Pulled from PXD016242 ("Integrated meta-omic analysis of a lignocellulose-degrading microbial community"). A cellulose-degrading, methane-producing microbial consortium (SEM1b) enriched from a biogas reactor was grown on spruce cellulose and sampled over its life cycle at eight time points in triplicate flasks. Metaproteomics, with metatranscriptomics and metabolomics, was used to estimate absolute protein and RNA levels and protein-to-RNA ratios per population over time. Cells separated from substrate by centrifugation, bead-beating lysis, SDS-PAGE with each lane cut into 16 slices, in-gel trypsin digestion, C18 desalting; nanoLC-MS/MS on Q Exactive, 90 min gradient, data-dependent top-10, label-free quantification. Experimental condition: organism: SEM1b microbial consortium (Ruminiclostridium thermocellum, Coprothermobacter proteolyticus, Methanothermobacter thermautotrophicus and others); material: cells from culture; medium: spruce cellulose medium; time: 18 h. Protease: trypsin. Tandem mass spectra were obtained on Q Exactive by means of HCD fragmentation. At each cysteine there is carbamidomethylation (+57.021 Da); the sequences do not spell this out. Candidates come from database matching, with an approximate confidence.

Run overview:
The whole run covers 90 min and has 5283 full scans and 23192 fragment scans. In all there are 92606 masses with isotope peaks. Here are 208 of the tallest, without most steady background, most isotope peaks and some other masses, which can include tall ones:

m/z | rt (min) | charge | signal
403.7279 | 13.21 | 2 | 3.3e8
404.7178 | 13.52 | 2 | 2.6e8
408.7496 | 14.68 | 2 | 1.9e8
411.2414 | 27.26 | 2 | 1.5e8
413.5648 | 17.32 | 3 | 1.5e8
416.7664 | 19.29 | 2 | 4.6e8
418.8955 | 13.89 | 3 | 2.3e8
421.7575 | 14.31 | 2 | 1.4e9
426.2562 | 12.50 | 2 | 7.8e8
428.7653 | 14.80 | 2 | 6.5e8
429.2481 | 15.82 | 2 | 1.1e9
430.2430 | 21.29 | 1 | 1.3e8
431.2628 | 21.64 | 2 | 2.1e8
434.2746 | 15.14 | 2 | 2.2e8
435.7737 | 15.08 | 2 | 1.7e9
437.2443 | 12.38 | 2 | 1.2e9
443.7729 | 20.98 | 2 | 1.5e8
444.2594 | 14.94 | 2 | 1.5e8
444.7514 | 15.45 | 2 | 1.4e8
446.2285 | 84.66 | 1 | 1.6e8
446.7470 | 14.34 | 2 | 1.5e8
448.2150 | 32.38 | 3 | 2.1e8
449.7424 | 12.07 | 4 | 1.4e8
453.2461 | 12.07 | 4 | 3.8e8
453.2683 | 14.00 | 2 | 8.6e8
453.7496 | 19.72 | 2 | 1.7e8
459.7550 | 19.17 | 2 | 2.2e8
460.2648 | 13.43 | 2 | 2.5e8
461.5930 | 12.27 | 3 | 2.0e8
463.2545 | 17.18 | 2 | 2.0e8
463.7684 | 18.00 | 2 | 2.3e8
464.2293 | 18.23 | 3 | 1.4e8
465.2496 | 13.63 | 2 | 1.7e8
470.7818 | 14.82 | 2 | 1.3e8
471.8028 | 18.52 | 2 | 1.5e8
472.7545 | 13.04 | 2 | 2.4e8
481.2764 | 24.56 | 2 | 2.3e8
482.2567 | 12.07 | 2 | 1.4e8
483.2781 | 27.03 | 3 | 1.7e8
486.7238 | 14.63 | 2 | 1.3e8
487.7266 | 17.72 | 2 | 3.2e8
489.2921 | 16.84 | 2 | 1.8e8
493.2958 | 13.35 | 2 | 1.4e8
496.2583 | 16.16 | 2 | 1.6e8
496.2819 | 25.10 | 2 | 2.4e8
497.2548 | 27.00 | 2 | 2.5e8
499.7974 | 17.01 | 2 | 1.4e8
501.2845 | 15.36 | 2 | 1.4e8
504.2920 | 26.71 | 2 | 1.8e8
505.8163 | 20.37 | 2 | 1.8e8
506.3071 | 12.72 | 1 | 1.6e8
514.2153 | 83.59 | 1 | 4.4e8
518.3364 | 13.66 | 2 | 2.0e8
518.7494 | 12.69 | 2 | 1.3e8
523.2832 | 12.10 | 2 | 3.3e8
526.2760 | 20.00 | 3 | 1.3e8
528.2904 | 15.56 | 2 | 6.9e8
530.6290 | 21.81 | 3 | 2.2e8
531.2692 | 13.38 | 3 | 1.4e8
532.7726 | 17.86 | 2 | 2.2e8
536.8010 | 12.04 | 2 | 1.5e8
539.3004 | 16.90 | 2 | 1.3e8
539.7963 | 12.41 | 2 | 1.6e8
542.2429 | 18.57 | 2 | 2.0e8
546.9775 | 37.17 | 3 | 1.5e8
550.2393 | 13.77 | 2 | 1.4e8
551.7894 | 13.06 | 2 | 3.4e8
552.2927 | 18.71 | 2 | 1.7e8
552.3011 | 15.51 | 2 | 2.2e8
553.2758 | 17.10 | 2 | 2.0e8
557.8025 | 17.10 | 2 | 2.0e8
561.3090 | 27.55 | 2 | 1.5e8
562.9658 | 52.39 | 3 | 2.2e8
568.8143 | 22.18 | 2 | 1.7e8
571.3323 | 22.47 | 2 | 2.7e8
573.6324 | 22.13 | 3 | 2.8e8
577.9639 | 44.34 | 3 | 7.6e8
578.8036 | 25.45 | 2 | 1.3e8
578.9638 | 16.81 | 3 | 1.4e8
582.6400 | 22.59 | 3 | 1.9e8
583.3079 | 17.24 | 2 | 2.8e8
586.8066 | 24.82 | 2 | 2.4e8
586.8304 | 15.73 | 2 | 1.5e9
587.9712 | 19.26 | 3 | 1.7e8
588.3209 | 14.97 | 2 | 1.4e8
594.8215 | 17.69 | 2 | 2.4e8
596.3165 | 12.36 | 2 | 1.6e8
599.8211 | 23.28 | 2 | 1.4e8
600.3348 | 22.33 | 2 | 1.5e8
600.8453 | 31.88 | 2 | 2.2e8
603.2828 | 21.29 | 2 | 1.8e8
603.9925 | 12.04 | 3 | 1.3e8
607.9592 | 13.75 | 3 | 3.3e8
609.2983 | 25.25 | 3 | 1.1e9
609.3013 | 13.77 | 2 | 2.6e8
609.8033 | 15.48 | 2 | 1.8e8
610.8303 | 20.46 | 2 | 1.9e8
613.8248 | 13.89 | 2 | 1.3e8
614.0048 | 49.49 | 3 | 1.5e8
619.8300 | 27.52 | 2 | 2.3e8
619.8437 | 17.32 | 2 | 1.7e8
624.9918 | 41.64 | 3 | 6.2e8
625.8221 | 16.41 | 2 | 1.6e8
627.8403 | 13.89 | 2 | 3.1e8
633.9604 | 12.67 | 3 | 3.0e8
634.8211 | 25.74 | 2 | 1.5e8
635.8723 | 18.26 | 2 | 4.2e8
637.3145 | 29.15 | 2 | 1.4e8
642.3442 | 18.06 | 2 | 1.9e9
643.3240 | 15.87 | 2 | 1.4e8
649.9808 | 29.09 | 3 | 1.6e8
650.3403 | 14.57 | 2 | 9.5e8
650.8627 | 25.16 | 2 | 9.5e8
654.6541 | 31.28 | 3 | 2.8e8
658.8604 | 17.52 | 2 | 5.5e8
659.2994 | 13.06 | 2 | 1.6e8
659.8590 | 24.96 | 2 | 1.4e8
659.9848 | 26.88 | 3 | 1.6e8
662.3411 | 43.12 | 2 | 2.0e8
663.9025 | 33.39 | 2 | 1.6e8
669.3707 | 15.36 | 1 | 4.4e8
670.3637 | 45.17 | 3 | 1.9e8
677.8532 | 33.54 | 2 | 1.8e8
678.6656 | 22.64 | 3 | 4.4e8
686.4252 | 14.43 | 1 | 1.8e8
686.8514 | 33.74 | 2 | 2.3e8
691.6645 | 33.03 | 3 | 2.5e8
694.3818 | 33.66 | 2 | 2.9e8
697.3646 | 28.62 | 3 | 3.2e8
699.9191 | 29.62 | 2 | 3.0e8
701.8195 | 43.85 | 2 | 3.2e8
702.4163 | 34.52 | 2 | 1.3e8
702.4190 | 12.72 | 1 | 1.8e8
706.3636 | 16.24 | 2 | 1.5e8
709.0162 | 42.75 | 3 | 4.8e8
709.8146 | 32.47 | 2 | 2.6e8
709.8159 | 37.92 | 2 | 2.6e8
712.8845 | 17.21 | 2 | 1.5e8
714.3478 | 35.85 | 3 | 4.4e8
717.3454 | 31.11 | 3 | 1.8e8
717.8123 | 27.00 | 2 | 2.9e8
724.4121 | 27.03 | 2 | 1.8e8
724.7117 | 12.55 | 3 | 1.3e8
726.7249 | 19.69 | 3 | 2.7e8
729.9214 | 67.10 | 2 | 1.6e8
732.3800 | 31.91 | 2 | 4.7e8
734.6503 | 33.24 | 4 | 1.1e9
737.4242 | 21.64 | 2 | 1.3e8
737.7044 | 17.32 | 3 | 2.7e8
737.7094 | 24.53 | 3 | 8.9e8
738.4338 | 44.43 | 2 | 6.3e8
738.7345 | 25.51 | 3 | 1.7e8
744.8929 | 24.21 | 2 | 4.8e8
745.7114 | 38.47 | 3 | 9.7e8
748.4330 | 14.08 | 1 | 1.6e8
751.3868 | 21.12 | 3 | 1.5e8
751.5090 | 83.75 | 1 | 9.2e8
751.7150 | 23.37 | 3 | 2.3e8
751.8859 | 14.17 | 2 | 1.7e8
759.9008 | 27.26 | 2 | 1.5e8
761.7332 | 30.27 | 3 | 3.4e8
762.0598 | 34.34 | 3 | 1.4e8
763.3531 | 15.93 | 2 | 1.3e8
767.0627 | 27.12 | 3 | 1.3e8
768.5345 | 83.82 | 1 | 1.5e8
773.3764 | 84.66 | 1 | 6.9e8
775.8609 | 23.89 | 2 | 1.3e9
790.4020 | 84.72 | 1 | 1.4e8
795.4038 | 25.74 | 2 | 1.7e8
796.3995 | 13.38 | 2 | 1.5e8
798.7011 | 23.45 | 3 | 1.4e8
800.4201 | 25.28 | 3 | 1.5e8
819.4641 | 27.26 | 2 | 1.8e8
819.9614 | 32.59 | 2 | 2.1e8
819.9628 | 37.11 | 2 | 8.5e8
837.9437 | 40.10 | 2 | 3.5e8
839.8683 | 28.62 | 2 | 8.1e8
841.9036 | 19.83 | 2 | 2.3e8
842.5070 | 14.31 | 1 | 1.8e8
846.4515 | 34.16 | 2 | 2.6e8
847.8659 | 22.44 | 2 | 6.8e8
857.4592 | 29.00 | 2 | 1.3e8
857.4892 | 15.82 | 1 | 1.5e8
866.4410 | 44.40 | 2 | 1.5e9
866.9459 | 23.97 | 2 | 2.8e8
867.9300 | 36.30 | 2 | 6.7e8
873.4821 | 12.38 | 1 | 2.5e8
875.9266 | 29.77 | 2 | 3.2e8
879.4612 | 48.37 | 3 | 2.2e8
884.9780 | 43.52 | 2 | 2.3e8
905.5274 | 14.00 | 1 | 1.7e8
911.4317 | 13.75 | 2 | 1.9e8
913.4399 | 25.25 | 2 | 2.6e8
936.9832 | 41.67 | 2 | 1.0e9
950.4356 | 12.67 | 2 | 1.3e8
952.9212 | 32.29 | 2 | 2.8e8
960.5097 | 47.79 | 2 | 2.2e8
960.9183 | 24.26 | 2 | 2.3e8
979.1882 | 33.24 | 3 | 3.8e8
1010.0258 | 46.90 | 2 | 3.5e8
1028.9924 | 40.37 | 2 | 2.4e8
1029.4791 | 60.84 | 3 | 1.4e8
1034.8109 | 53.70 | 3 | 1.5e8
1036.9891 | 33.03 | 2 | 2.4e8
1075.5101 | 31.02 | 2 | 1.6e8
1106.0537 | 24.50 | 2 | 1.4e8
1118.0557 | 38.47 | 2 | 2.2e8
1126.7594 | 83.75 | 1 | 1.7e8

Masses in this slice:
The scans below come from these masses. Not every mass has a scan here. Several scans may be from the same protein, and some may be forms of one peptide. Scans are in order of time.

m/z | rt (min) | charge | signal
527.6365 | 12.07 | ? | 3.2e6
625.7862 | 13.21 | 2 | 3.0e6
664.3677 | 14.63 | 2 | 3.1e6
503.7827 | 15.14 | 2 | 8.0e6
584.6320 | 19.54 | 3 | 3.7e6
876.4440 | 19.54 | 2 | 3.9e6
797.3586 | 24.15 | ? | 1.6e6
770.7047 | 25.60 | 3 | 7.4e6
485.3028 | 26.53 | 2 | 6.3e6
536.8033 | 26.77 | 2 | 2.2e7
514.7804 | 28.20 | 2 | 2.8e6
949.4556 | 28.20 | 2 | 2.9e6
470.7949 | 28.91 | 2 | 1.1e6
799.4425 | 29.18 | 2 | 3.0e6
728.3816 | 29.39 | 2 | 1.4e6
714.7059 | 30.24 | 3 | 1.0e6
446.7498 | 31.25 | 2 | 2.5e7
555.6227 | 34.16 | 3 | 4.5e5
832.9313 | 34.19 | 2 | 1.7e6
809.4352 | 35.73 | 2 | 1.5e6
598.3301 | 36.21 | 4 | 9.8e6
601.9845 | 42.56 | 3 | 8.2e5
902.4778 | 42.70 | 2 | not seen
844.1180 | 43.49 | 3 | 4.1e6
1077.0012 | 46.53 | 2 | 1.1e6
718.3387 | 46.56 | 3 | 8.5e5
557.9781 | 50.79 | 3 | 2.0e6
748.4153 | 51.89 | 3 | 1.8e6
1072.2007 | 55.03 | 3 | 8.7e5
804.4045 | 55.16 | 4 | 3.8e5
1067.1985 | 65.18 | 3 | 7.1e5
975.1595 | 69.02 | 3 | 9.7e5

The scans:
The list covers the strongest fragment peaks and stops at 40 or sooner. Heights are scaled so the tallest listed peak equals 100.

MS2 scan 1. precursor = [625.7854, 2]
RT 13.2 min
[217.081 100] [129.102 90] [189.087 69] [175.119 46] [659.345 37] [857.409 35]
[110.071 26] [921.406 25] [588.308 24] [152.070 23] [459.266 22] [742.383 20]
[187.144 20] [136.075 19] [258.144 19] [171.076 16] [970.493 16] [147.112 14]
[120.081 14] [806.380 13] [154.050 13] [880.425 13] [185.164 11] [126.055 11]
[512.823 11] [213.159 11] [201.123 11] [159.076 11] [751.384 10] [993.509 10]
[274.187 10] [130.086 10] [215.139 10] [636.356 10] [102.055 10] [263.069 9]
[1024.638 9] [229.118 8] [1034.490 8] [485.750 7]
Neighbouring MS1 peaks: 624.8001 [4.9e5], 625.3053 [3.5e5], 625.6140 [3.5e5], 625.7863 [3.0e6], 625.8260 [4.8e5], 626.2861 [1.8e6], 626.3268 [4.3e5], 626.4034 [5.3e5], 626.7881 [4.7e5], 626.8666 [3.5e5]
Assignment: SELDM[Oxidation]AENAVR, almost certain, 99%
Identified fragments: imm. E (102.055) | y1 (175.119) | a2 (189.087) | LD-28 internal (201.123) | b2 (217.081) | LD internal (229.118) | DM[Oxidation] internal (263.069) | y2 (274.187) | y4 (459.266) | y5 (588.308) | y6 (659.345) | y7-64 (742.383) | y7 (806.380) | y8-64 (857.409) | y8 (921.406) | y9-64 (970.493) | y9 (1034.490)

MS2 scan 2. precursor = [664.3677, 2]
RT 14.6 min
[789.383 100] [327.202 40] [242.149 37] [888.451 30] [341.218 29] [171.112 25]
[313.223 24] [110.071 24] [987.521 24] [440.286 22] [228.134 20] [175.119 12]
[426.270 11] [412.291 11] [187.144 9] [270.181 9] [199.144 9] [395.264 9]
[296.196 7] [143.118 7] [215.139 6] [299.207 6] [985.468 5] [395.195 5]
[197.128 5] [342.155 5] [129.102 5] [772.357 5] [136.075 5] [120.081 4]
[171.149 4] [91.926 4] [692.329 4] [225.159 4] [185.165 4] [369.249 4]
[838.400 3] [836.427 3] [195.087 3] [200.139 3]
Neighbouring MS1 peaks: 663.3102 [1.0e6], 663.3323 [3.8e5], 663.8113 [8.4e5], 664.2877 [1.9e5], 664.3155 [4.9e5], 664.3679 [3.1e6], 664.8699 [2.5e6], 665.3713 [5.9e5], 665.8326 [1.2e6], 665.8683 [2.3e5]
Assignment: LGAVVVPTSGGNTR, almost certain, 99%
Identified fragments: a2 (143.118) | b2 (171.112) | VV-28 internal (171.149) | y1 (175.119) | VP internal (197.128) | VV internal (199.144) | GAV internal (228.134) | b3 (242.149) | AVV internal (270.181) | VVP internal (296.196) | a4 (313.223) | GAVV internal (327.202) | b4 (341.218) | AVVV internal (369.249) | y8(2+) (395.195) | VVVP internal (395.264) | a5 (412.291) | b5 (440.286) | y7 (692.329) | y8-17 (772.357) | y8 (789.383) | y9 (888.451) | y10 (987.521)

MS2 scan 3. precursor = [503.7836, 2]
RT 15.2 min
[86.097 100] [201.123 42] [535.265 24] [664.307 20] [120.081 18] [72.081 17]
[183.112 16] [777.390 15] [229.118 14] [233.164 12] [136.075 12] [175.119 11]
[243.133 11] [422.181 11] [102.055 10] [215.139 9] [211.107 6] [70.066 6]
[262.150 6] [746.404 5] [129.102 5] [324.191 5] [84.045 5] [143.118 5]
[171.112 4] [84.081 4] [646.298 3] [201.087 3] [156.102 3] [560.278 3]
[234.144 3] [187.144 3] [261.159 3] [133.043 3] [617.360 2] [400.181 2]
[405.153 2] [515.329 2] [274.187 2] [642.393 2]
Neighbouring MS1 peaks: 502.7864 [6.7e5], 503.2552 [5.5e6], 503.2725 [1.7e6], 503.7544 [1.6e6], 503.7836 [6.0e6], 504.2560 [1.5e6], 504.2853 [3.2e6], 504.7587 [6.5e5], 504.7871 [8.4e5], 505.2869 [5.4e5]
Assignment: unknown

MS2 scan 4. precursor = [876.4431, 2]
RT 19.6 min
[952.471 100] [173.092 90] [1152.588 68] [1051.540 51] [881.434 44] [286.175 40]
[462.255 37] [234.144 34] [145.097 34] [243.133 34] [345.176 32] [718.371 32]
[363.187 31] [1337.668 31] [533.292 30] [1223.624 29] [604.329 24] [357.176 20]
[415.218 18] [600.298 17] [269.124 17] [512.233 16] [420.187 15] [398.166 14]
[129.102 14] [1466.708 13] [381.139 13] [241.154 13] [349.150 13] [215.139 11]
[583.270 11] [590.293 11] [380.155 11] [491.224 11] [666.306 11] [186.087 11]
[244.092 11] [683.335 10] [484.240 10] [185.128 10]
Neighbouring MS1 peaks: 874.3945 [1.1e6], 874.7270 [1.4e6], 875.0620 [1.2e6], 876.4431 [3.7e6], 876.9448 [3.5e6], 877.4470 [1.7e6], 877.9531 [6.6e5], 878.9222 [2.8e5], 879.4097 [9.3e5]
Assignment: TALENATVAYNAAVESK, almost certain, 99%
Identified fragments: y1-18 (129.102) | a2 (145.097) | b2 (173.092) | AL internal (185.128) | NA internal (186.087) | LE-28 internal (215.139) | y2 (234.144) | LE internal (243.133) | EN internal (244.092) | b3 (286.175) | y3-18 (345.176) | AYN internal (349.150) | LEN internal (357.176) | y3 (363.187) | b4 (415.218) | AYNA internal (420.187) | y4 (462.255) | b5-17 (512.233) | y5 (533.292) | b6-17 (583.270) | b6 (600.298) | y6 (604.329) | b7-18 (683.335) | y7 (718.371) | y8 (881.434) | y9 (952.471) | y10 (1051.540) | y11 (1152.588) | y12 (1223.624) | y13 (1337.668) | y14 (1466.708)

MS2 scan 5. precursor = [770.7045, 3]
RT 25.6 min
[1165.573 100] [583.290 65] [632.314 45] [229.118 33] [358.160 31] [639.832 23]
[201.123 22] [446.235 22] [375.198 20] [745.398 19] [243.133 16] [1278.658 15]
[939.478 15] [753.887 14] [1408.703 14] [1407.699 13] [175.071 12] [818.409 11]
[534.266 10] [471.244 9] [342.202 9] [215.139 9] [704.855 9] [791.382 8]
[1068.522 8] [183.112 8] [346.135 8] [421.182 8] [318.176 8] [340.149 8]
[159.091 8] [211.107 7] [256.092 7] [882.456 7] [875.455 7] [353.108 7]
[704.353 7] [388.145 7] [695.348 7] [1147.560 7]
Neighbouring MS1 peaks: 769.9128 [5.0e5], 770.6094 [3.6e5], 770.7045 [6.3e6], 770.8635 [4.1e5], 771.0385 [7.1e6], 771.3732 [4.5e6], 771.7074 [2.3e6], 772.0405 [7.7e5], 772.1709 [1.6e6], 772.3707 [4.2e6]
Assignment: unknown

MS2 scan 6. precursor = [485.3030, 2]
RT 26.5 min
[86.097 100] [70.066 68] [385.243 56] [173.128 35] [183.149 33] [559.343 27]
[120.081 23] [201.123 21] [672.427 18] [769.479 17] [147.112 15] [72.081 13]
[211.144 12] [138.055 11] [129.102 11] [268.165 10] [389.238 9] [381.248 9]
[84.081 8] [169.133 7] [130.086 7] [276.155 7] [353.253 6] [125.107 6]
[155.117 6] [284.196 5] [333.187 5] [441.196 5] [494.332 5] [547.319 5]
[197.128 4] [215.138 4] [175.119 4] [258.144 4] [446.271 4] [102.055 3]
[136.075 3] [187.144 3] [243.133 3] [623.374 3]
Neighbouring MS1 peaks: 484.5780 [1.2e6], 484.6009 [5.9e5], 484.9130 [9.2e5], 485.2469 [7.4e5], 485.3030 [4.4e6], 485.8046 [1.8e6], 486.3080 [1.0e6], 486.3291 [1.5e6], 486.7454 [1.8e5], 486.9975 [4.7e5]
Assignment: LPSLGLELK, highly likely, 90% / LPSLGLLEK, less likely, 10%
The order of two neighbouring residues is in doubt.
Identified fragments for the leading candidate: imm. P (70.066) | imm. K-17 (84.081) | imm. L/I (86.097) | imm. E (102.055) | y1-18 (129.102) | y1-17 (130.086) | y1 (147.112) | SL-28 internal (173.128) | a2 (183.149) | SL internal (201.123) | b2 (211.144) | LE-28 internal (215.138) | LE internal (243.133) | SLG internal (258.144) | LGL internal (284.196) | y3 (389.238) | y5 (559.343) | y6 (672.427)

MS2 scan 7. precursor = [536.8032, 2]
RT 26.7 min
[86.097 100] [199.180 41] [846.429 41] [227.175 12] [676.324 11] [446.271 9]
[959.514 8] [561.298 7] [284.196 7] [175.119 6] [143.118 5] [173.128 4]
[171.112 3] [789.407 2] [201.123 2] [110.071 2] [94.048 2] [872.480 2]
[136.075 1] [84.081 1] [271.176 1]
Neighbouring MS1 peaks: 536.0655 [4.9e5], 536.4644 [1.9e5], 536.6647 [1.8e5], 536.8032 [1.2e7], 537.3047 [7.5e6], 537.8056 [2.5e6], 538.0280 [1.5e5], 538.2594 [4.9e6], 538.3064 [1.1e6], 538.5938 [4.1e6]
Assignment: IIGVEEEKR, highly likely, 85%
Identified fragments: imm. K-17 (84.081) | imm. L/I (86.097) | IG-28 internal (143.118) | IG internal (171.112) | y1 (175.119) | a2 (199.180) | b2 (227.175) | b3 (284.196) | y4 (561.298) | y6 (789.407) | y7 (846.429) | y8 (959.514)

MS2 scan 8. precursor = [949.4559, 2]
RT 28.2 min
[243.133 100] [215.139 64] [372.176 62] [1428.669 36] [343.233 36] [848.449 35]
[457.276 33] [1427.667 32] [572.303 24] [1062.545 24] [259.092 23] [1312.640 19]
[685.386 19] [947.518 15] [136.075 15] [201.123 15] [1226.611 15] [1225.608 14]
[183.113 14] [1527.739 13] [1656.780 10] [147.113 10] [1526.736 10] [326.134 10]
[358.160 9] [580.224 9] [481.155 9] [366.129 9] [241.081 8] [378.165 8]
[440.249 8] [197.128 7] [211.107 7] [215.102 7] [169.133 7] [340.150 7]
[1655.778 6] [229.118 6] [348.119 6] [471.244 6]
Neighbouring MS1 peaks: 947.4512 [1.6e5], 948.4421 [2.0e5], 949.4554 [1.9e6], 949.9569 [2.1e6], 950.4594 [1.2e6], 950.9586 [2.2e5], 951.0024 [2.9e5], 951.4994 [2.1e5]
Assignment: IEEVDSYDVYIDNPVK, almost certain, 99%
Identified fragments: imm. Y (136.075) | y1 (147.113) | PV-28 internal (169.133) | PV internal (197.128) | EV-28 internal (201.123) | EV-18 internal (211.107) | VD internal (215.102) | a2 (215.139) | EV internal (229.118) | EE-18 internal (241.081) | b2 (243.133) | EE internal (259.092) | EEV-18 internal (340.150) | y3 (343.233) | DSY-18 internal (348.119) | EEV internal (358.160) | DSY internal (366.129) | b3 (372.176) | YDV internal (378.165) | y4-17 (440.249) | y4 (457.276) | b4 (471.244) | DSYD internal (481.155) | y5 (572.303) | y6 (685.386) | y7 (848.449) | y8 (947.518) | y9 (1062.545) | y10 (1225.608) | y10 iso1 (1226.611) | y11 (1312.640) | y12 (1427.667) | y12 iso1 (1428.669) | y13 (1526.736) | y13 iso1 (1527.739) | y14 (1655.778) | y14 iso1 (1656.780)

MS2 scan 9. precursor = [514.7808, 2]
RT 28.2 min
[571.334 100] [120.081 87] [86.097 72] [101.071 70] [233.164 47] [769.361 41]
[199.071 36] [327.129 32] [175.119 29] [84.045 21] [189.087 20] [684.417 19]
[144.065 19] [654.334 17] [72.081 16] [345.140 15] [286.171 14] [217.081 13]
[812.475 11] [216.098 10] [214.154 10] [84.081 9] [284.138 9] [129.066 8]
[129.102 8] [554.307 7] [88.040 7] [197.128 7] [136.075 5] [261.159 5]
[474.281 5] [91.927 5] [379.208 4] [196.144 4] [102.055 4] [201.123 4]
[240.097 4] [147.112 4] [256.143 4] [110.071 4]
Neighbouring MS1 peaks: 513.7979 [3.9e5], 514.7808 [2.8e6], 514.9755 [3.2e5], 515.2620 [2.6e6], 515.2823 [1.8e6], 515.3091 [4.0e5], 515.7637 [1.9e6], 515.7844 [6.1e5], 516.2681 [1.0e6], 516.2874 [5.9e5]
Assignment: DTQIPWIR, almost certain, 99%
Identified fragments: imm. Q-17 (84.045) | imm. L/I (86.097) | a1 (88.040) | imm. Q (101.071) | y1 (175.119) | a2 (189.087) | b2-18 (199.071) | b2 (217.081) | PW-28 internal (256.143) | PW internal (284.138) | y4(2+) (286.171) | b3-18 (327.129) | b3 (345.140) | y3 (474.281) | y4-17 (554.307) | y4 (571.334) | y5 (684.417) | y6 (812.475)

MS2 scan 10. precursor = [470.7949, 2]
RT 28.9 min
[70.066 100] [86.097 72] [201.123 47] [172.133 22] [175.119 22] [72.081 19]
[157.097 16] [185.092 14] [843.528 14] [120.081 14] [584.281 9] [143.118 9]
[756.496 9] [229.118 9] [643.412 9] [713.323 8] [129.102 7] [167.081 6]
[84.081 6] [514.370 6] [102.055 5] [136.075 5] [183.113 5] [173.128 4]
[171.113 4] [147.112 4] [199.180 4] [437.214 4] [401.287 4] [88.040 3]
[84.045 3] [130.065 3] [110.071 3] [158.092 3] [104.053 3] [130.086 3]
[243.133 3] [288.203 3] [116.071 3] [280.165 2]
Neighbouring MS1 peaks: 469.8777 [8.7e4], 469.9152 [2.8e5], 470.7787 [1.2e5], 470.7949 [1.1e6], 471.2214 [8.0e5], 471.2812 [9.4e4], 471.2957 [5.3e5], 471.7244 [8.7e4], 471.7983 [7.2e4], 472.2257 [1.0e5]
Assignment: PSLELLLR, almost certain, 99%
Identified fragments: imm. P (70.066) | imm. E-18 (84.045) | imm. L/I (86.097) | imm. E (102.055) | a2 (157.097) | y1-17 (158.092) | b2-18 (167.081) | SL-28 internal (173.128) | y1 (175.119) | SL-18 internal (183.113) | b2 (185.092) | SL internal (201.123) | LE internal (243.133) | b3-18 (280.165) | y2 (288.203) | y3 (401.287) | y4 (514.370) | y5 (643.412) | y6 (756.496) | y7 (843.528)

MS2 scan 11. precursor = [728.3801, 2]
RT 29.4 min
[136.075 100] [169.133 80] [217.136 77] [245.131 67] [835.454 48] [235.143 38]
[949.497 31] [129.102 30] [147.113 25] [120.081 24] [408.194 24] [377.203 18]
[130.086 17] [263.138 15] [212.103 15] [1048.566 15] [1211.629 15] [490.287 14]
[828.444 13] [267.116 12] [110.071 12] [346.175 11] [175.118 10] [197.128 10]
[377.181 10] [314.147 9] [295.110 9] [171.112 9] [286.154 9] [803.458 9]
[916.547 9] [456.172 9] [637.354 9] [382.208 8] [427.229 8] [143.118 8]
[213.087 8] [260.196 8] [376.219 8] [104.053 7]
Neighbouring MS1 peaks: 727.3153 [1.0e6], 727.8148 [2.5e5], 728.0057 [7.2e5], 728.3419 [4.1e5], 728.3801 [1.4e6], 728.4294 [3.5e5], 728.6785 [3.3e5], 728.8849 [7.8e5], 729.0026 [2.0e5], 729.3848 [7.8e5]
Assignment: LMYVNPTFITEK, almost certain, 99%
Identified fragments: imm. M (104.053) | imm. F (120.081) | y1-18 (129.102) | y1-17 (130.086) | imm. Y (136.075) | y1 (147.113) | NP internal (212.103) | a2 (217.136) | YV-28 internal (235.143) | b2 (245.131) | YV internal (263.138) | MY-28 internal (267.116) | MY internal (295.110) | PTF internal (346.175) | YVN internal (377.181) | y3 (377.203) | b3 (408.194) | y4 (490.287) | y5 (637.354) | y7 (835.454) | y8 (949.497) | y9 (1048.566) | y10 (1211.629)

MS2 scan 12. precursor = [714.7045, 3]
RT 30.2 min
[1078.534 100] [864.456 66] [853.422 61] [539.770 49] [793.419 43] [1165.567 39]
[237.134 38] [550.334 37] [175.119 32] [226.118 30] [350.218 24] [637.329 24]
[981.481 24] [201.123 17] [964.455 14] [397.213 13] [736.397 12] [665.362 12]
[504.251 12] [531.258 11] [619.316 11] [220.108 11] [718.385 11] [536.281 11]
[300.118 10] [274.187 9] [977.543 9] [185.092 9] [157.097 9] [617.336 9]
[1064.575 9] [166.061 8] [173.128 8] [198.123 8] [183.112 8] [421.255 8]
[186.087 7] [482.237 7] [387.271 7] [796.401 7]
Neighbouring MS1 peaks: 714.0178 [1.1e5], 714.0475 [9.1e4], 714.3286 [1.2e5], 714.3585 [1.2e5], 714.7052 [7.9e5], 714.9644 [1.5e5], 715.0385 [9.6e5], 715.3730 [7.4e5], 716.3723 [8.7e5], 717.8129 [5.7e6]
Assignment: VHIADTVGAISPQGMDYLVR, almost certain, 99%
Identified fragments: VG internal (157.097) | TV-28 internal (173.128) | y1 (175.119) | TV-18 internal (183.112) | SP internal (185.092) | QG internal (186.087) | PQ-28 internal (198.123) | TV internal (201.123) | PQ internal (226.118) | b2 (237.134) | y2 (274.187) | b3 (350.218) | y3 (387.271) | b8(2+) (397.213) | b4 (421.255) | y8-18(2+) (482.237) | y9-17(2+) (531.258) | b5 (536.281) | y9(2+) (539.770) | y4 (550.334) | b6-18 (619.316) | b6 (637.329) | y5 (665.362) | b7-18 (718.385) | b7 (736.397) | b8 (793.419) | y6 (796.401) | y7 (853.422) | b9 (864.456) | y8-17 (964.455) | b10 (977.543) | y8 (981.481) | b11 (1064.575) | y9 (1078.534) | y10 (1165.567)

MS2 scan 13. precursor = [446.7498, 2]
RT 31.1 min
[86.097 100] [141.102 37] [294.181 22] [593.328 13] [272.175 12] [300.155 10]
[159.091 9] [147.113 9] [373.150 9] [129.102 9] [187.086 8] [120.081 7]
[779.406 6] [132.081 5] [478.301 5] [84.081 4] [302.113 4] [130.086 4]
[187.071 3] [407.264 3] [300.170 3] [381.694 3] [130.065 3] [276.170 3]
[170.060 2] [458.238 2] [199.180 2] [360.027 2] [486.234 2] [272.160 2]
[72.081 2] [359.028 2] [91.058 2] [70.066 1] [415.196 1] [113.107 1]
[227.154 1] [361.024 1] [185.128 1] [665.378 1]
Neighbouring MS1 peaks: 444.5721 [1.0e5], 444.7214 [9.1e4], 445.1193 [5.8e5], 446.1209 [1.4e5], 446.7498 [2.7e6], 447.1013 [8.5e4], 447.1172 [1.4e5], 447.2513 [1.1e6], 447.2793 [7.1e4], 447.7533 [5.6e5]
Assignment: LWDAIFK, almost certain, 99%
Identified fragments: imm. K-17 (84.081) | imm. L/I (86.097) | imm. F (120.081) | y1-18 (129.102) | y1-17 (130.086) | y1 (147.113) | imm. W (159.091) | AI internal (185.128) | DA internal (187.071) | a2 (272.175) | y2-18 (276.170) | y2 (294.181) | DAI internal (300.155) | b2 (300.170) | WD internal (302.113) | WDA internal (373.150) | y6-17(2+) (381.694) | y3 (407.264) | b3 (415.196) | a4 (458.238) | y4 (478.301) | b4 (486.234) | y5 (593.328) | y6 (779.406)

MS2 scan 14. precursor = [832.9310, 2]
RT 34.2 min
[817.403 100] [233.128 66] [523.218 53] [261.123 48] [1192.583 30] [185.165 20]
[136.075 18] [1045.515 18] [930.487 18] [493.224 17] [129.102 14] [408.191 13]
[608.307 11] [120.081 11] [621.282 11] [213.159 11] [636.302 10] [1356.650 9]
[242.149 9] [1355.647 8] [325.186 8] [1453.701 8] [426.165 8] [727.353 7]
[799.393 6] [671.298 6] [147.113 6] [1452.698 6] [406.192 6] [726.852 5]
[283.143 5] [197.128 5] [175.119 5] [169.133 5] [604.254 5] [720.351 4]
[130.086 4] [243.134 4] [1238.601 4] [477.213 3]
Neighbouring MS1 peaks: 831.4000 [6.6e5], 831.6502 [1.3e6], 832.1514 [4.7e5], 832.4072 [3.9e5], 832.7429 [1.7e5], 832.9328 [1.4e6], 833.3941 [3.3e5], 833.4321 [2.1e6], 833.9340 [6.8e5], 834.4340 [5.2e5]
Assignment: VLPYFDIPVQSGSDK, almost certain, 99%
Identified fragments: imm. F (120.081) | y1-18 (129.102) | y1-17 (130.086) | imm. Y (136.075) | y1 (147.113) | PV-28 internal (169.133) | a2 (185.165) | PV internal (197.128) | b2 (213.159) | PY-28 internal (233.128) | PY internal (261.123) | PVQ internal (325.186) | y4 (406.192) | PYF internal (408.191) | YFD internal (426.165) | y5 (493.224) | PYFD internal (523.218) | y6-17 (604.254) | y6 (621.282) | PYFDI internal (636.302) | y7 (720.351) | y13(2+) (726.852) | y13(2+) iso1 (727.353) | y8-18 (799.393) | y8 (817.403) | y9 (930.487) | y10 (1045.515) | y11 (1192.583) | y12 (1355.647) | y12 iso1 (1356.650) | y13 (1452.698) | y13 iso1 (1453.701)

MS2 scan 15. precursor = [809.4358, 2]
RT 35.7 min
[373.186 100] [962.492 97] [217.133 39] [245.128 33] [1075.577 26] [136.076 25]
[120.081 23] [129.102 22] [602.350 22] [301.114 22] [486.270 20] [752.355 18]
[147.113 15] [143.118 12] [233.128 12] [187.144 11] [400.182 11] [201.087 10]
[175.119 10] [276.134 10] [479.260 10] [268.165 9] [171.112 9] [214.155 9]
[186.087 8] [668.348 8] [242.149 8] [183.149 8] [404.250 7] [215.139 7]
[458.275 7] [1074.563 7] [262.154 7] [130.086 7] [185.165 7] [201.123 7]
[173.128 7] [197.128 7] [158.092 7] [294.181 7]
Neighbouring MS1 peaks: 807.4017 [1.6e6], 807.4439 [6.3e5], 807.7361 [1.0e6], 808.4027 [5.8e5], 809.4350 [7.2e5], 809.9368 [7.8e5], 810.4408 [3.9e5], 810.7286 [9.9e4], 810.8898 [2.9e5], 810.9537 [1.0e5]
Assignment: no reliable match

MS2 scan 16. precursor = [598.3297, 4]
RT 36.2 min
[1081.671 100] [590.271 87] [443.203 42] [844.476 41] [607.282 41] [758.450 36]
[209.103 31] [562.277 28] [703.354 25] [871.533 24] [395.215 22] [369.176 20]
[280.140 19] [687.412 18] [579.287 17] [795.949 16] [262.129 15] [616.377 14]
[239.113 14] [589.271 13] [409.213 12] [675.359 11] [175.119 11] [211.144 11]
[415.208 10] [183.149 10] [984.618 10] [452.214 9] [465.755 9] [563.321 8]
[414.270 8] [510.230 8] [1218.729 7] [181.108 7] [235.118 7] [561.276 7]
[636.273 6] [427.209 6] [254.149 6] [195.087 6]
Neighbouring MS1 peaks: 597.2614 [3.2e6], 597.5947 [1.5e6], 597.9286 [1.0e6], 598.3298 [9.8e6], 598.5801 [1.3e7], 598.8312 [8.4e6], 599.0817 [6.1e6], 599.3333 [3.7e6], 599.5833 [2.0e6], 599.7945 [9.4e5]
Assignment: HAAYFLPGVDTHPLIAASQLLR, more likely than not, 75%
Identified fragments: y1 (175.119) | a2 (181.108) | LP-28 internal (183.149) | b2 (209.103) | LP internal (211.144) | HP internal (235.118) | TH internal (239.113) | PGV internal (254.149) | b3-18 (262.129) | b3 (280.140) | PGVD internal (369.176) | a4 (415.208) | b4 (443.203) | a5 (562.277) | y16(3+) (563.321) | b5 (590.271) | PGVDTH internal (607.282) | y5 (616.377) | a6 (675.359) | y6 (687.412) | b6 (703.354) | y7 (758.450) | y15(2+) (795.949) | y16(2+) (844.476) | y8 (871.533) | y9 (984.618) | y10 (1081.671) | y11 (1218.729)

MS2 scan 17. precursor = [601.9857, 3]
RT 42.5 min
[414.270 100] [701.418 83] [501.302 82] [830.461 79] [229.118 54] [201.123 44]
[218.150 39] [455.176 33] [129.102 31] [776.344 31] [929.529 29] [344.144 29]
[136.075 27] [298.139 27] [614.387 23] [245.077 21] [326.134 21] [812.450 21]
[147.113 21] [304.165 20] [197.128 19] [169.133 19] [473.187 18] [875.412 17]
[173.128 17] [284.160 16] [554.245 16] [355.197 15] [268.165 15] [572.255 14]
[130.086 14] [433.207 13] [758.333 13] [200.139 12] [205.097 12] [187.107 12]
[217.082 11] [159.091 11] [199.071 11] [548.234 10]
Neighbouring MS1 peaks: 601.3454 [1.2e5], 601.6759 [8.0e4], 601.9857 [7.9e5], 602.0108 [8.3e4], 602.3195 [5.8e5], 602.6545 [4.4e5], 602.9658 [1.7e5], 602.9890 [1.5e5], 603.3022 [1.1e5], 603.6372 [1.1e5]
Assignment: EDVEVFGVVESISPVAK, almost certain, 99%
Identified fragments: y1-18 (129.102) | y1-17 (130.086) | y1 (147.113) | PV-28 internal (169.133) | PV internal (197.128) | y2-18 (200.139) | y2-17 (201.123) | FG internal (205.097) | a2 (217.082) | y2 (218.150) | VE internal (229.118) | b2 (245.077) | PVA internal (268.165) | SPV internal (284.160) | VFG internal (304.165) | b3-18 (326.134) | b3 (344.144) | SPVA internal (355.197) | y4 (414.270) | EVFG internal (433.207) | b4-18 (455.176) | b4 (473.187) | y5 (501.302) | b5-18 (554.245) | b5 (572.255) | y6 (614.387) | y7 (701.418) | b7-18 (758.333) | b7 (776.344) | y8-18 (812.450) | y8 (830.461) | b8 (875.412) | y9 (929.529)

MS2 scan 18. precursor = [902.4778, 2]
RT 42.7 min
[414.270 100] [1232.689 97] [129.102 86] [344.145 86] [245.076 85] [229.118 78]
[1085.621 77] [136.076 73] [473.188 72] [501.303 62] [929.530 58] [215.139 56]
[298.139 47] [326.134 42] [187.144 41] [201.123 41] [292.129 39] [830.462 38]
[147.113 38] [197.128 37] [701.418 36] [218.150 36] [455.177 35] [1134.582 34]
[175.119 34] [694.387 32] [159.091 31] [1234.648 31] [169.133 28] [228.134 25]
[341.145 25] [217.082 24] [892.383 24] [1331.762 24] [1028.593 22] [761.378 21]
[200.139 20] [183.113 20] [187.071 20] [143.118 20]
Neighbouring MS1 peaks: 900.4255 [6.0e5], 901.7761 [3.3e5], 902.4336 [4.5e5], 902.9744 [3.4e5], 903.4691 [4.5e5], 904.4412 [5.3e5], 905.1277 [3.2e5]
The same neutral mass as scan 17, at another charge and at about the same time. The peaks in common include scan 17's b4, y1, y2, y4, y5, y7, y8 and y9.
Assignment: EDVEVFGVVESISPVAK, highly likely, 90%
Identified fragments: y1-18 (129.102) | y1 (147.113) | PV-28 internal (169.133) | PV internal (197.128) | y2-18 (200.139) | y2-17 (201.123) | a2 (217.082) | y2 (218.150) | VE internal (229.118) | b2 (245.076) | b3-18 (326.134) | b3 (344.145) | y4 (414.270) | b4-18 (455.177) | b4 (473.188) | y5 (501.303) | y7 (701.418) | y8 (830.462) | y9 (929.530) | y10 (1028.593) | y11 (1085.621) | y12 (1232.689) | y13 (1331.762)

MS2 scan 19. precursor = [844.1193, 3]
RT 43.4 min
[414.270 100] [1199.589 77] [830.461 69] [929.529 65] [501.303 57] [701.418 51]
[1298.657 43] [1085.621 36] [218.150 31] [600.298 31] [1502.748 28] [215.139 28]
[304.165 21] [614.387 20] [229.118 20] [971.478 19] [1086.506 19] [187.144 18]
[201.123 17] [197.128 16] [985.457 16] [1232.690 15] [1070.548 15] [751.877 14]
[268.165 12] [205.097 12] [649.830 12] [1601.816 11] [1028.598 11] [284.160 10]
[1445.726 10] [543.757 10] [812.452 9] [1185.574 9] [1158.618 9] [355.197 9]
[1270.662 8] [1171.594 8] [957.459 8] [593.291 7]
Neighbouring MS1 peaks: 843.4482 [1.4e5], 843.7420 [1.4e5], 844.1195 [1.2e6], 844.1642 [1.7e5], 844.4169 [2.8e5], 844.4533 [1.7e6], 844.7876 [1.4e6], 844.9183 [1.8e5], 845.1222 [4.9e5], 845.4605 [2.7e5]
Against scan 18, the neutral mass is about 726.40 Da heavier. Recurring here: that scan's y4, y5, y7, y8, y9, y10, y11 and y12. Shifted by that mass: scan 18's b2 to 971.478 (b9 here), b3 to 1070.548 (b10 here), b4 to 1199.589 (b11 here).
Assignment: ITGDAIREDVEVFGVVESISPVAK, almost certain, 99%
Identified fragments: a2 (187.144) | b2-18 (197.128) | y2-17 (201.123) | FG internal (205.097) | b2 (215.139) | y2 (218.150) | VE internal (229.118) | PVA internal (268.165) | SPV internal (284.160) | VFG internal (304.165) | SPVA internal (355.197) | y4 (414.270) | y5 (501.303) | b11(2+) (600.298) | y6 (614.387) | b12(2+) (649.830) | y7 (701.418) | b14(2+) (751.877) | y8-18 (812.452) | y8 (830.461) | y9 (929.529) | b9 (971.478) | y10 (1028.598) | b10 (1070.548) | y11 (1085.621) | a11 (1171.594) | b11 (1199.589) | y12 (1232.690) | a12 (1270.662) | b12 (1298.657) | b13 (1445.726) | b14 (1502.748) | b15 (1601.816)

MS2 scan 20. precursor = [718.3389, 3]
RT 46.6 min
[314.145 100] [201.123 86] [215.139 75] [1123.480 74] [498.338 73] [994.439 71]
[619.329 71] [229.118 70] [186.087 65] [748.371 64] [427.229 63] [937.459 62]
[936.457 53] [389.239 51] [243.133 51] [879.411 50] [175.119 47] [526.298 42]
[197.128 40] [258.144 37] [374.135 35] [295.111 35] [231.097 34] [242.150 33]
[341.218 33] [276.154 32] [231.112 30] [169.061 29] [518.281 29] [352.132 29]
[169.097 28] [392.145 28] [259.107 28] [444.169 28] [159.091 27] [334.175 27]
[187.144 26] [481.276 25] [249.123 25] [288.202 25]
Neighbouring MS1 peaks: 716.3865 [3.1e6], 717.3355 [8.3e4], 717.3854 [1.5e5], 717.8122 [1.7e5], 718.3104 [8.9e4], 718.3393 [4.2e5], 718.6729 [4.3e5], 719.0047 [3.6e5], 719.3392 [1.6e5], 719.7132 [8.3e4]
Assignment: GQQLVEFDIEDMETELEK, almost certain, 99%
Identified fragments: b2-17 (169.061) | b2 (186.087) | VE-28 internal (201.123) | IE-28 internal (215.139) | VE internal (229.118) | ET internal (231.097) | QL internal (242.150) | IE internal (243.133) | y2-18 (258.144) | y2 (276.154) | b3 (314.145) | QLV internal (341.218) | EFD-18 internal (374.135) | y3 (389.239) | EFD internal (392.145) | b4 (427.229) | y4 (518.281) | b5 (526.298) | y5 (619.329) | y6 (748.371) | y7 (879.411) | y8 (994.439) | y9 (1123.480)

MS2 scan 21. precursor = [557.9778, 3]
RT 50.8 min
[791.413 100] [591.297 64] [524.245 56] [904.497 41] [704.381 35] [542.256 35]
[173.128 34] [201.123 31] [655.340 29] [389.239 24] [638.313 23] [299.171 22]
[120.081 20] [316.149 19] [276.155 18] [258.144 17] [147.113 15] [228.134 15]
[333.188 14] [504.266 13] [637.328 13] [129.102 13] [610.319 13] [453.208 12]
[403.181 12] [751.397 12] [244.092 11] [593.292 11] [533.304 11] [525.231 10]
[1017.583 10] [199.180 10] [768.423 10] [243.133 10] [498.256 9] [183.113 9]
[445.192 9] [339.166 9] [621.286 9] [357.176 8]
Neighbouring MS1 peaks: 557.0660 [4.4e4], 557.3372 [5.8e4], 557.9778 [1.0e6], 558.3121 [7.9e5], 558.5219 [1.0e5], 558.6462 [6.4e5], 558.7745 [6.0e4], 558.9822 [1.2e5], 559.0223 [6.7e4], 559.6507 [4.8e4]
Assignment: ENLNALILSISDLEK, almost certain, 99%
Identified fragments: y1-18 (129.102) | y1 (147.113) | LS-28 internal (173.128) | LS-18 internal (183.113) | LS internal (201.123) | NL internal (228.134) | LE internal (243.133) | b2 (244.092) | y2-18 (258.144) | y2 (276.155) | LNA internal (299.171) | ISD internal (316.149) | b3-18 (339.166) | b3 (357.176) | y3 (389.239) | SISD internal (403.181) | SDLE internal (445.192) | b4-18 (453.208) | y4 (504.266) | b5-18 (524.245) | b5-17 (525.231) | b5 (542.256) | y5 (591.297) | b6-18 (637.328) | b6-17 (638.313) | b6 (655.340) | y6 (704.381) | b7-17 (751.397) | b7 (768.423) | y7 (791.413) | y8 (904.497) | y9 (1017.583)

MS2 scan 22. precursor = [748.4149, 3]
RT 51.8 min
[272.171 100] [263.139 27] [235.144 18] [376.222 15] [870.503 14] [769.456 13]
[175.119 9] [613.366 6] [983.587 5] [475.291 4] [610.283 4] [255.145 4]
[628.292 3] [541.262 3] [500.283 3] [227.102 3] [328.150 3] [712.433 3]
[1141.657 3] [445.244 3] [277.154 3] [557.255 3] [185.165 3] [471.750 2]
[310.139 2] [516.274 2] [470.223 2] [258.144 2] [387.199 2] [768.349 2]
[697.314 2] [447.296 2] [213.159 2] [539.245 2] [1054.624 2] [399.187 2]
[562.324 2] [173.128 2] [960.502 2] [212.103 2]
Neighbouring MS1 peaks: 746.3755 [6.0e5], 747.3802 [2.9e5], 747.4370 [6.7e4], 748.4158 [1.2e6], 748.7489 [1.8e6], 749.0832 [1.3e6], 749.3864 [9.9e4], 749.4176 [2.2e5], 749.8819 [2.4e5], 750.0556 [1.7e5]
Assignment: VYLVSPETAAASAITGVLIDPR, almost certain, 99%
Identified fragments: y1 (175.119) | LV-28 internal (185.165) | LV internal (213.159) | PE internal (227.102) | a2 (235.144) | y2-17 (255.145) | TGV internal (258.144) | b2 (263.139) | y2 (272.171) | YL internal (277.154) | PET-18 internal (310.139) | PET internal (328.150) | b3 (376.222) | y3 (387.199) | PETA internal (399.187) | a4 (447.296) | PETAA internal (470.223) | b4 (475.291) | y4 (500.283) | PETAAA internal (541.262) | b5 (562.324) | y5 (613.366) | y6 (712.433) | y7 (769.456) | y8 (870.503) | b9 (960.502) | y9 (983.587) | y10 (1054.624) | y11 (1141.657)

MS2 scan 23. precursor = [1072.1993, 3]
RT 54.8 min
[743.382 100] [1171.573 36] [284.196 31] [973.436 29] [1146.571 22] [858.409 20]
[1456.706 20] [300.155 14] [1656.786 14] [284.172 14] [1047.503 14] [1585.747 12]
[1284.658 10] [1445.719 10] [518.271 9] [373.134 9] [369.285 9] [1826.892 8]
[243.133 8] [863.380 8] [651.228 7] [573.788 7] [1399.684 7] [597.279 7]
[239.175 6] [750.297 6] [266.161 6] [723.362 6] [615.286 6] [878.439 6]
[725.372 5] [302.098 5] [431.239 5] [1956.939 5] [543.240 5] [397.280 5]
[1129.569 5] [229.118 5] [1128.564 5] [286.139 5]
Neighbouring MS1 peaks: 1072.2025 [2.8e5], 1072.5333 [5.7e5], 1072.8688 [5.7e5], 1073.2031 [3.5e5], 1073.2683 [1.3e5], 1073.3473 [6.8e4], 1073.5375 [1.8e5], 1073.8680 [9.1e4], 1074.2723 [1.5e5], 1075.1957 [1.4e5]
Assignment: LGIISDM[Oxidation]TAEVLEGLAEGDIVVDDPQSFHK, almost certain, 99%
Identified fragments: EV internal (229.118) | LE internal (243.133) | y2-18 (266.161) | y2 (284.172) | b3 (284.196) | GDI internal (286.139) | AEV internal (300.155) | EGD internal (302.098) | a4 (369.285) | AEGD internal (373.134) | b4 (397.280) | y3 (431.239) | y4 (518.271) | PQSFH internal (597.279) | y6-18 (725.372) | y6 (743.382) | y7 (858.409) | y8 (973.436) | b10 (1047.503) | b11-18 (1128.564) | b11-18 iso1 (1129.569) | b11 (1146.571) | y10 (1171.573) | y11 (1284.658) | y12 (1399.684) | b14 (1445.719) | y13 (1456.706) | y14 (1585.747) | y15 (1656.786) | y17 (1826.892)

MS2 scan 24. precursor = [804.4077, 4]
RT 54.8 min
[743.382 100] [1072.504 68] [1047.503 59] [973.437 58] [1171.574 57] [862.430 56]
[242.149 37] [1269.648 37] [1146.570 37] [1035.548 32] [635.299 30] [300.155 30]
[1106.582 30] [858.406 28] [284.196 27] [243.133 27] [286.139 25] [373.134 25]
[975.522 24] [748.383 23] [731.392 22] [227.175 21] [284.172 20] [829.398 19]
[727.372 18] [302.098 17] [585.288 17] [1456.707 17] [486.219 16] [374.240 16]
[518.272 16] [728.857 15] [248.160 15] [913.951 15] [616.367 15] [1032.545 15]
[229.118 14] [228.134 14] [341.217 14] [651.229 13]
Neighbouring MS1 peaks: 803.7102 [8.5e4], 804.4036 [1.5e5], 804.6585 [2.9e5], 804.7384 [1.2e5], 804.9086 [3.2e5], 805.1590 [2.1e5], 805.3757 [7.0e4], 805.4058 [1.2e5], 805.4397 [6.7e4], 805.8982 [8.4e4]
The same neutral mass as scan 23, in a different charge state and at about the same time. Shared peaks include that scan's b11, y2, y4, y6, y7, y8, y10 and y13.
Assignment: LGIISDM[Oxidation]TAEVLEGLAEGDIVVDDPQSFHK, highly likely, 90%
Identified fragments: II internal (227.175) | EV internal (229.118) | GLA internal (242.149) | LE internal (243.133) | y2 (284.172) | b3 (284.196) | GDI internal (286.139) | AEV internal (300.155) | EGD internal (302.098) | AEGD internal (373.134) | y4 (518.272) | y13(2+) (728.857) | y6 (743.382) | y7 (858.406) | y17(2+) (913.951) | y8 (973.437) | b10 (1047.503) | y9 (1072.504) | b11 (1146.570) | y10 (1171.574) | y13 (1456.707)

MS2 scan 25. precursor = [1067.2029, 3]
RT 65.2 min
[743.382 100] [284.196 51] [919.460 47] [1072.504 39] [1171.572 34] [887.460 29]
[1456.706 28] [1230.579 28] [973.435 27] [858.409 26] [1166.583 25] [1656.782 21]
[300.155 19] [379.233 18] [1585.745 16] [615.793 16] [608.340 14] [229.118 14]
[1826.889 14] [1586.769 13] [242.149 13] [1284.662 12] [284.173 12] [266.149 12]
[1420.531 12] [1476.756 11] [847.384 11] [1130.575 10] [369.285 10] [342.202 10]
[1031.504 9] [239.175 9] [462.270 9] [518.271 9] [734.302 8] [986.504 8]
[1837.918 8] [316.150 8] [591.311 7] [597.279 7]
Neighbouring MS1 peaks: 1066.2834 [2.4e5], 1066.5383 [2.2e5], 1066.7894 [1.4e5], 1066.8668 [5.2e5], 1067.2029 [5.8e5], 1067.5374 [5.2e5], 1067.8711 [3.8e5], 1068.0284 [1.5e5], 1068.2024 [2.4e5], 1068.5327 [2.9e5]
Assignment: LGIISDMTAEVLEGLAEGDIVVDDPQSFHK picked at isotope +1, almost certain, 99%
Identified fragments: EV internal (229.118) | GLA internal (242.149) | y2 (284.173) | b3 (284.196) | AEV internal (300.155) | ISD internal (316.150) | EVL internal (342.202) | y4 (518.271) | PQSFH internal (597.279) | y6 (743.382) | y7 (858.409) | y8 (973.435) | b10 (1031.504) | y9 (1072.504) | b11 (1130.575) | y10 (1171.572) | y11 (1284.662) | y13 (1456.706) | y14 (1585.745) | y15 (1656.782) | y17 (1826.889)

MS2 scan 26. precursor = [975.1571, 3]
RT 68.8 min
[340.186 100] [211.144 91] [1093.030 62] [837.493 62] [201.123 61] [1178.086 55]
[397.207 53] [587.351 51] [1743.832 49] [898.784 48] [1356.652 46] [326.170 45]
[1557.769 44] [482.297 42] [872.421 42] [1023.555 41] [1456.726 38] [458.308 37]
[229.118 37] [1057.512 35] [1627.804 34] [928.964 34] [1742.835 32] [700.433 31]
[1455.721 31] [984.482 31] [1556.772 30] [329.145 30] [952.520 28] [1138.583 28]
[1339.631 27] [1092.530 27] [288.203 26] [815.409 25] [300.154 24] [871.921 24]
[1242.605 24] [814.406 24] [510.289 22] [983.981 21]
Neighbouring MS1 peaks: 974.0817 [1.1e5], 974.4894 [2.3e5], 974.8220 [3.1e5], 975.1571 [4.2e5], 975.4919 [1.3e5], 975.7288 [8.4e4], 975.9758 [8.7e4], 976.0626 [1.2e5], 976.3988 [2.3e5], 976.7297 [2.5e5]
Assignment: no peptide assigned

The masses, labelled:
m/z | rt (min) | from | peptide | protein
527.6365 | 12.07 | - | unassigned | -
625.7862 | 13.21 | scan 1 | SELDM[Oxidation]AENAVR | Efflux transporter, RND family, MFP subunit (A3DGA4)
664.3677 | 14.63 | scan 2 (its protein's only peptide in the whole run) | LGAVVVPTSGGNTR | Phenylacetate-coenzyme A ligase (F4LWL2) (rests on one peptide)
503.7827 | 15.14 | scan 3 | unassigned | -
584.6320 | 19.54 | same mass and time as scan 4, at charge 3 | TALENATVAYNAAVESK | Efflux transporter, RND family, MFP subunit (A3DGA4)
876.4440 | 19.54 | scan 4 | TALENATVAYNAAVESK | Efflux transporter, RND family, MFP subunit (A3DGA4)
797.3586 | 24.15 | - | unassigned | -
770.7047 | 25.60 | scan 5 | unassigned | -
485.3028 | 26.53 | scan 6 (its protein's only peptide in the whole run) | LPSLGLELK | HesA/MoeB/ThiF family protein (A0A842YQA4) (rests on one peptide)
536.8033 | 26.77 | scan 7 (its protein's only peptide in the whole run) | IIGVEEEKR | AAA domain-containing protein (A0A1H3DYK9) (rests on one peptide)
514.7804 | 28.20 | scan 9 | DTQIPWIR | 2-methylthioadenine synthetase (B5Y8R0)
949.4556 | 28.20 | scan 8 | IEEVDSYDVYIDNPVK | Efflux transporter, RND family, MFP subunit (A3DGA4)
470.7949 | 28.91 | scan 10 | PSLELLLR | 2-methylthioadenine synthetase (B5Y8R0)
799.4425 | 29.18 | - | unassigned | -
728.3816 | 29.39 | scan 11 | LMYVNPTFITEK | 2-methylthioadenine synthetase (B5Y8R0)
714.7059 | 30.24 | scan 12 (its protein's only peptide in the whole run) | VHIADTVGAISPQGMDYLVR | aksA (rests on one peptide)
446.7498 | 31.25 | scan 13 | LWDAIFK | Aminopeptidase (A0A1H2XC62)
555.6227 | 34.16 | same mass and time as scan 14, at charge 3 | VLPYFDIPVQSGSDK | 2-methylthioadenine synthetase (B5Y8R0)
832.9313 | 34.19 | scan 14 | VLPYFDIPVQSGSDK | 2-methylthioadenine synthetase (B5Y8R0)
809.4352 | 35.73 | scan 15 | unassigned | -
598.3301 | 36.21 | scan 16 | HAAYFLPGVDTHPLIAASQLLR (uncertain) | -
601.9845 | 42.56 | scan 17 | EDVEVFGVVESISPVAK | Efflux transporter, RND family, MFP subunit (A3DGA4)
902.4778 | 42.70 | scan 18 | EDVEVFGVVESISPVAK | Efflux transporter, RND family, MFP subunit (A3DGA4)
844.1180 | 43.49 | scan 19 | ITGDAIREDVEVFGVVESISPVAK | Efflux transporter, RND family, MFP subunit (A3DGA4)
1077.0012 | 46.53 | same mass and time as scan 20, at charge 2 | GQQLVEFDIEDMETELEK | Efflux transporter, RND family, MFP subunit (A3DGA4)
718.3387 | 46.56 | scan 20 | GQQLVEFDIEDMETELEK | Efflux transporter, RND family, MFP subunit (A3DGA4)
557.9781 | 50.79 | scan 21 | ENLNALILSISDLEK | Efflux transporter, RND family, MFP subunit (A3DGA4)
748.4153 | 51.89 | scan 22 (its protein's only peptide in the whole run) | VYLVSPETAAASAITGVLIDPR | Aconitate hydratase (A3DK74) (rests on one peptide)
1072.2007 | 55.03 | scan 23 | LGIISDM[Oxidation]TAEVLEGLAEGDIVVDDPQSFHK | Efflux transporter, RND family, MFP subunit (A3DGA4)
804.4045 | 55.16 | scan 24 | LGIISDM[Oxidation]TAEVLEGLAEGDIVVDDPQSFHK | Efflux transporter, RND family, MFP subunit (A3DGA4)
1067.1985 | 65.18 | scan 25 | LGIISDMTAEVLEGLAEGDIVVDDPQSFHK picked at isotope +1 | Efflux transporter, RND family, MFP subunit (A3DGA4)
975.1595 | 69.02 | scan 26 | unassigned | -

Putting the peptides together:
- Scans 1, 4, 8, 17, 18, 19, 20, 21, 23, 24 and 25: 8 peptides of Efflux transporter, RND family, MFP subunit (Cthe_1762, A3DGA4, Acetivibrio thermocellus). These scans cover residues 60-75, 90-107, 164-174, 178-194, 203-217, 282-305 and 383-412 of its 421 residues.
- Scans 9, 10, 11 and 14: 4 peptides of 2-methylthioadenine synthetase (COPRO5265_0818, B5Y8R0, Coprothermobacter proteolyticus). These scans cover residues 192-199, 203-222 and 233-247 of its 424 residues.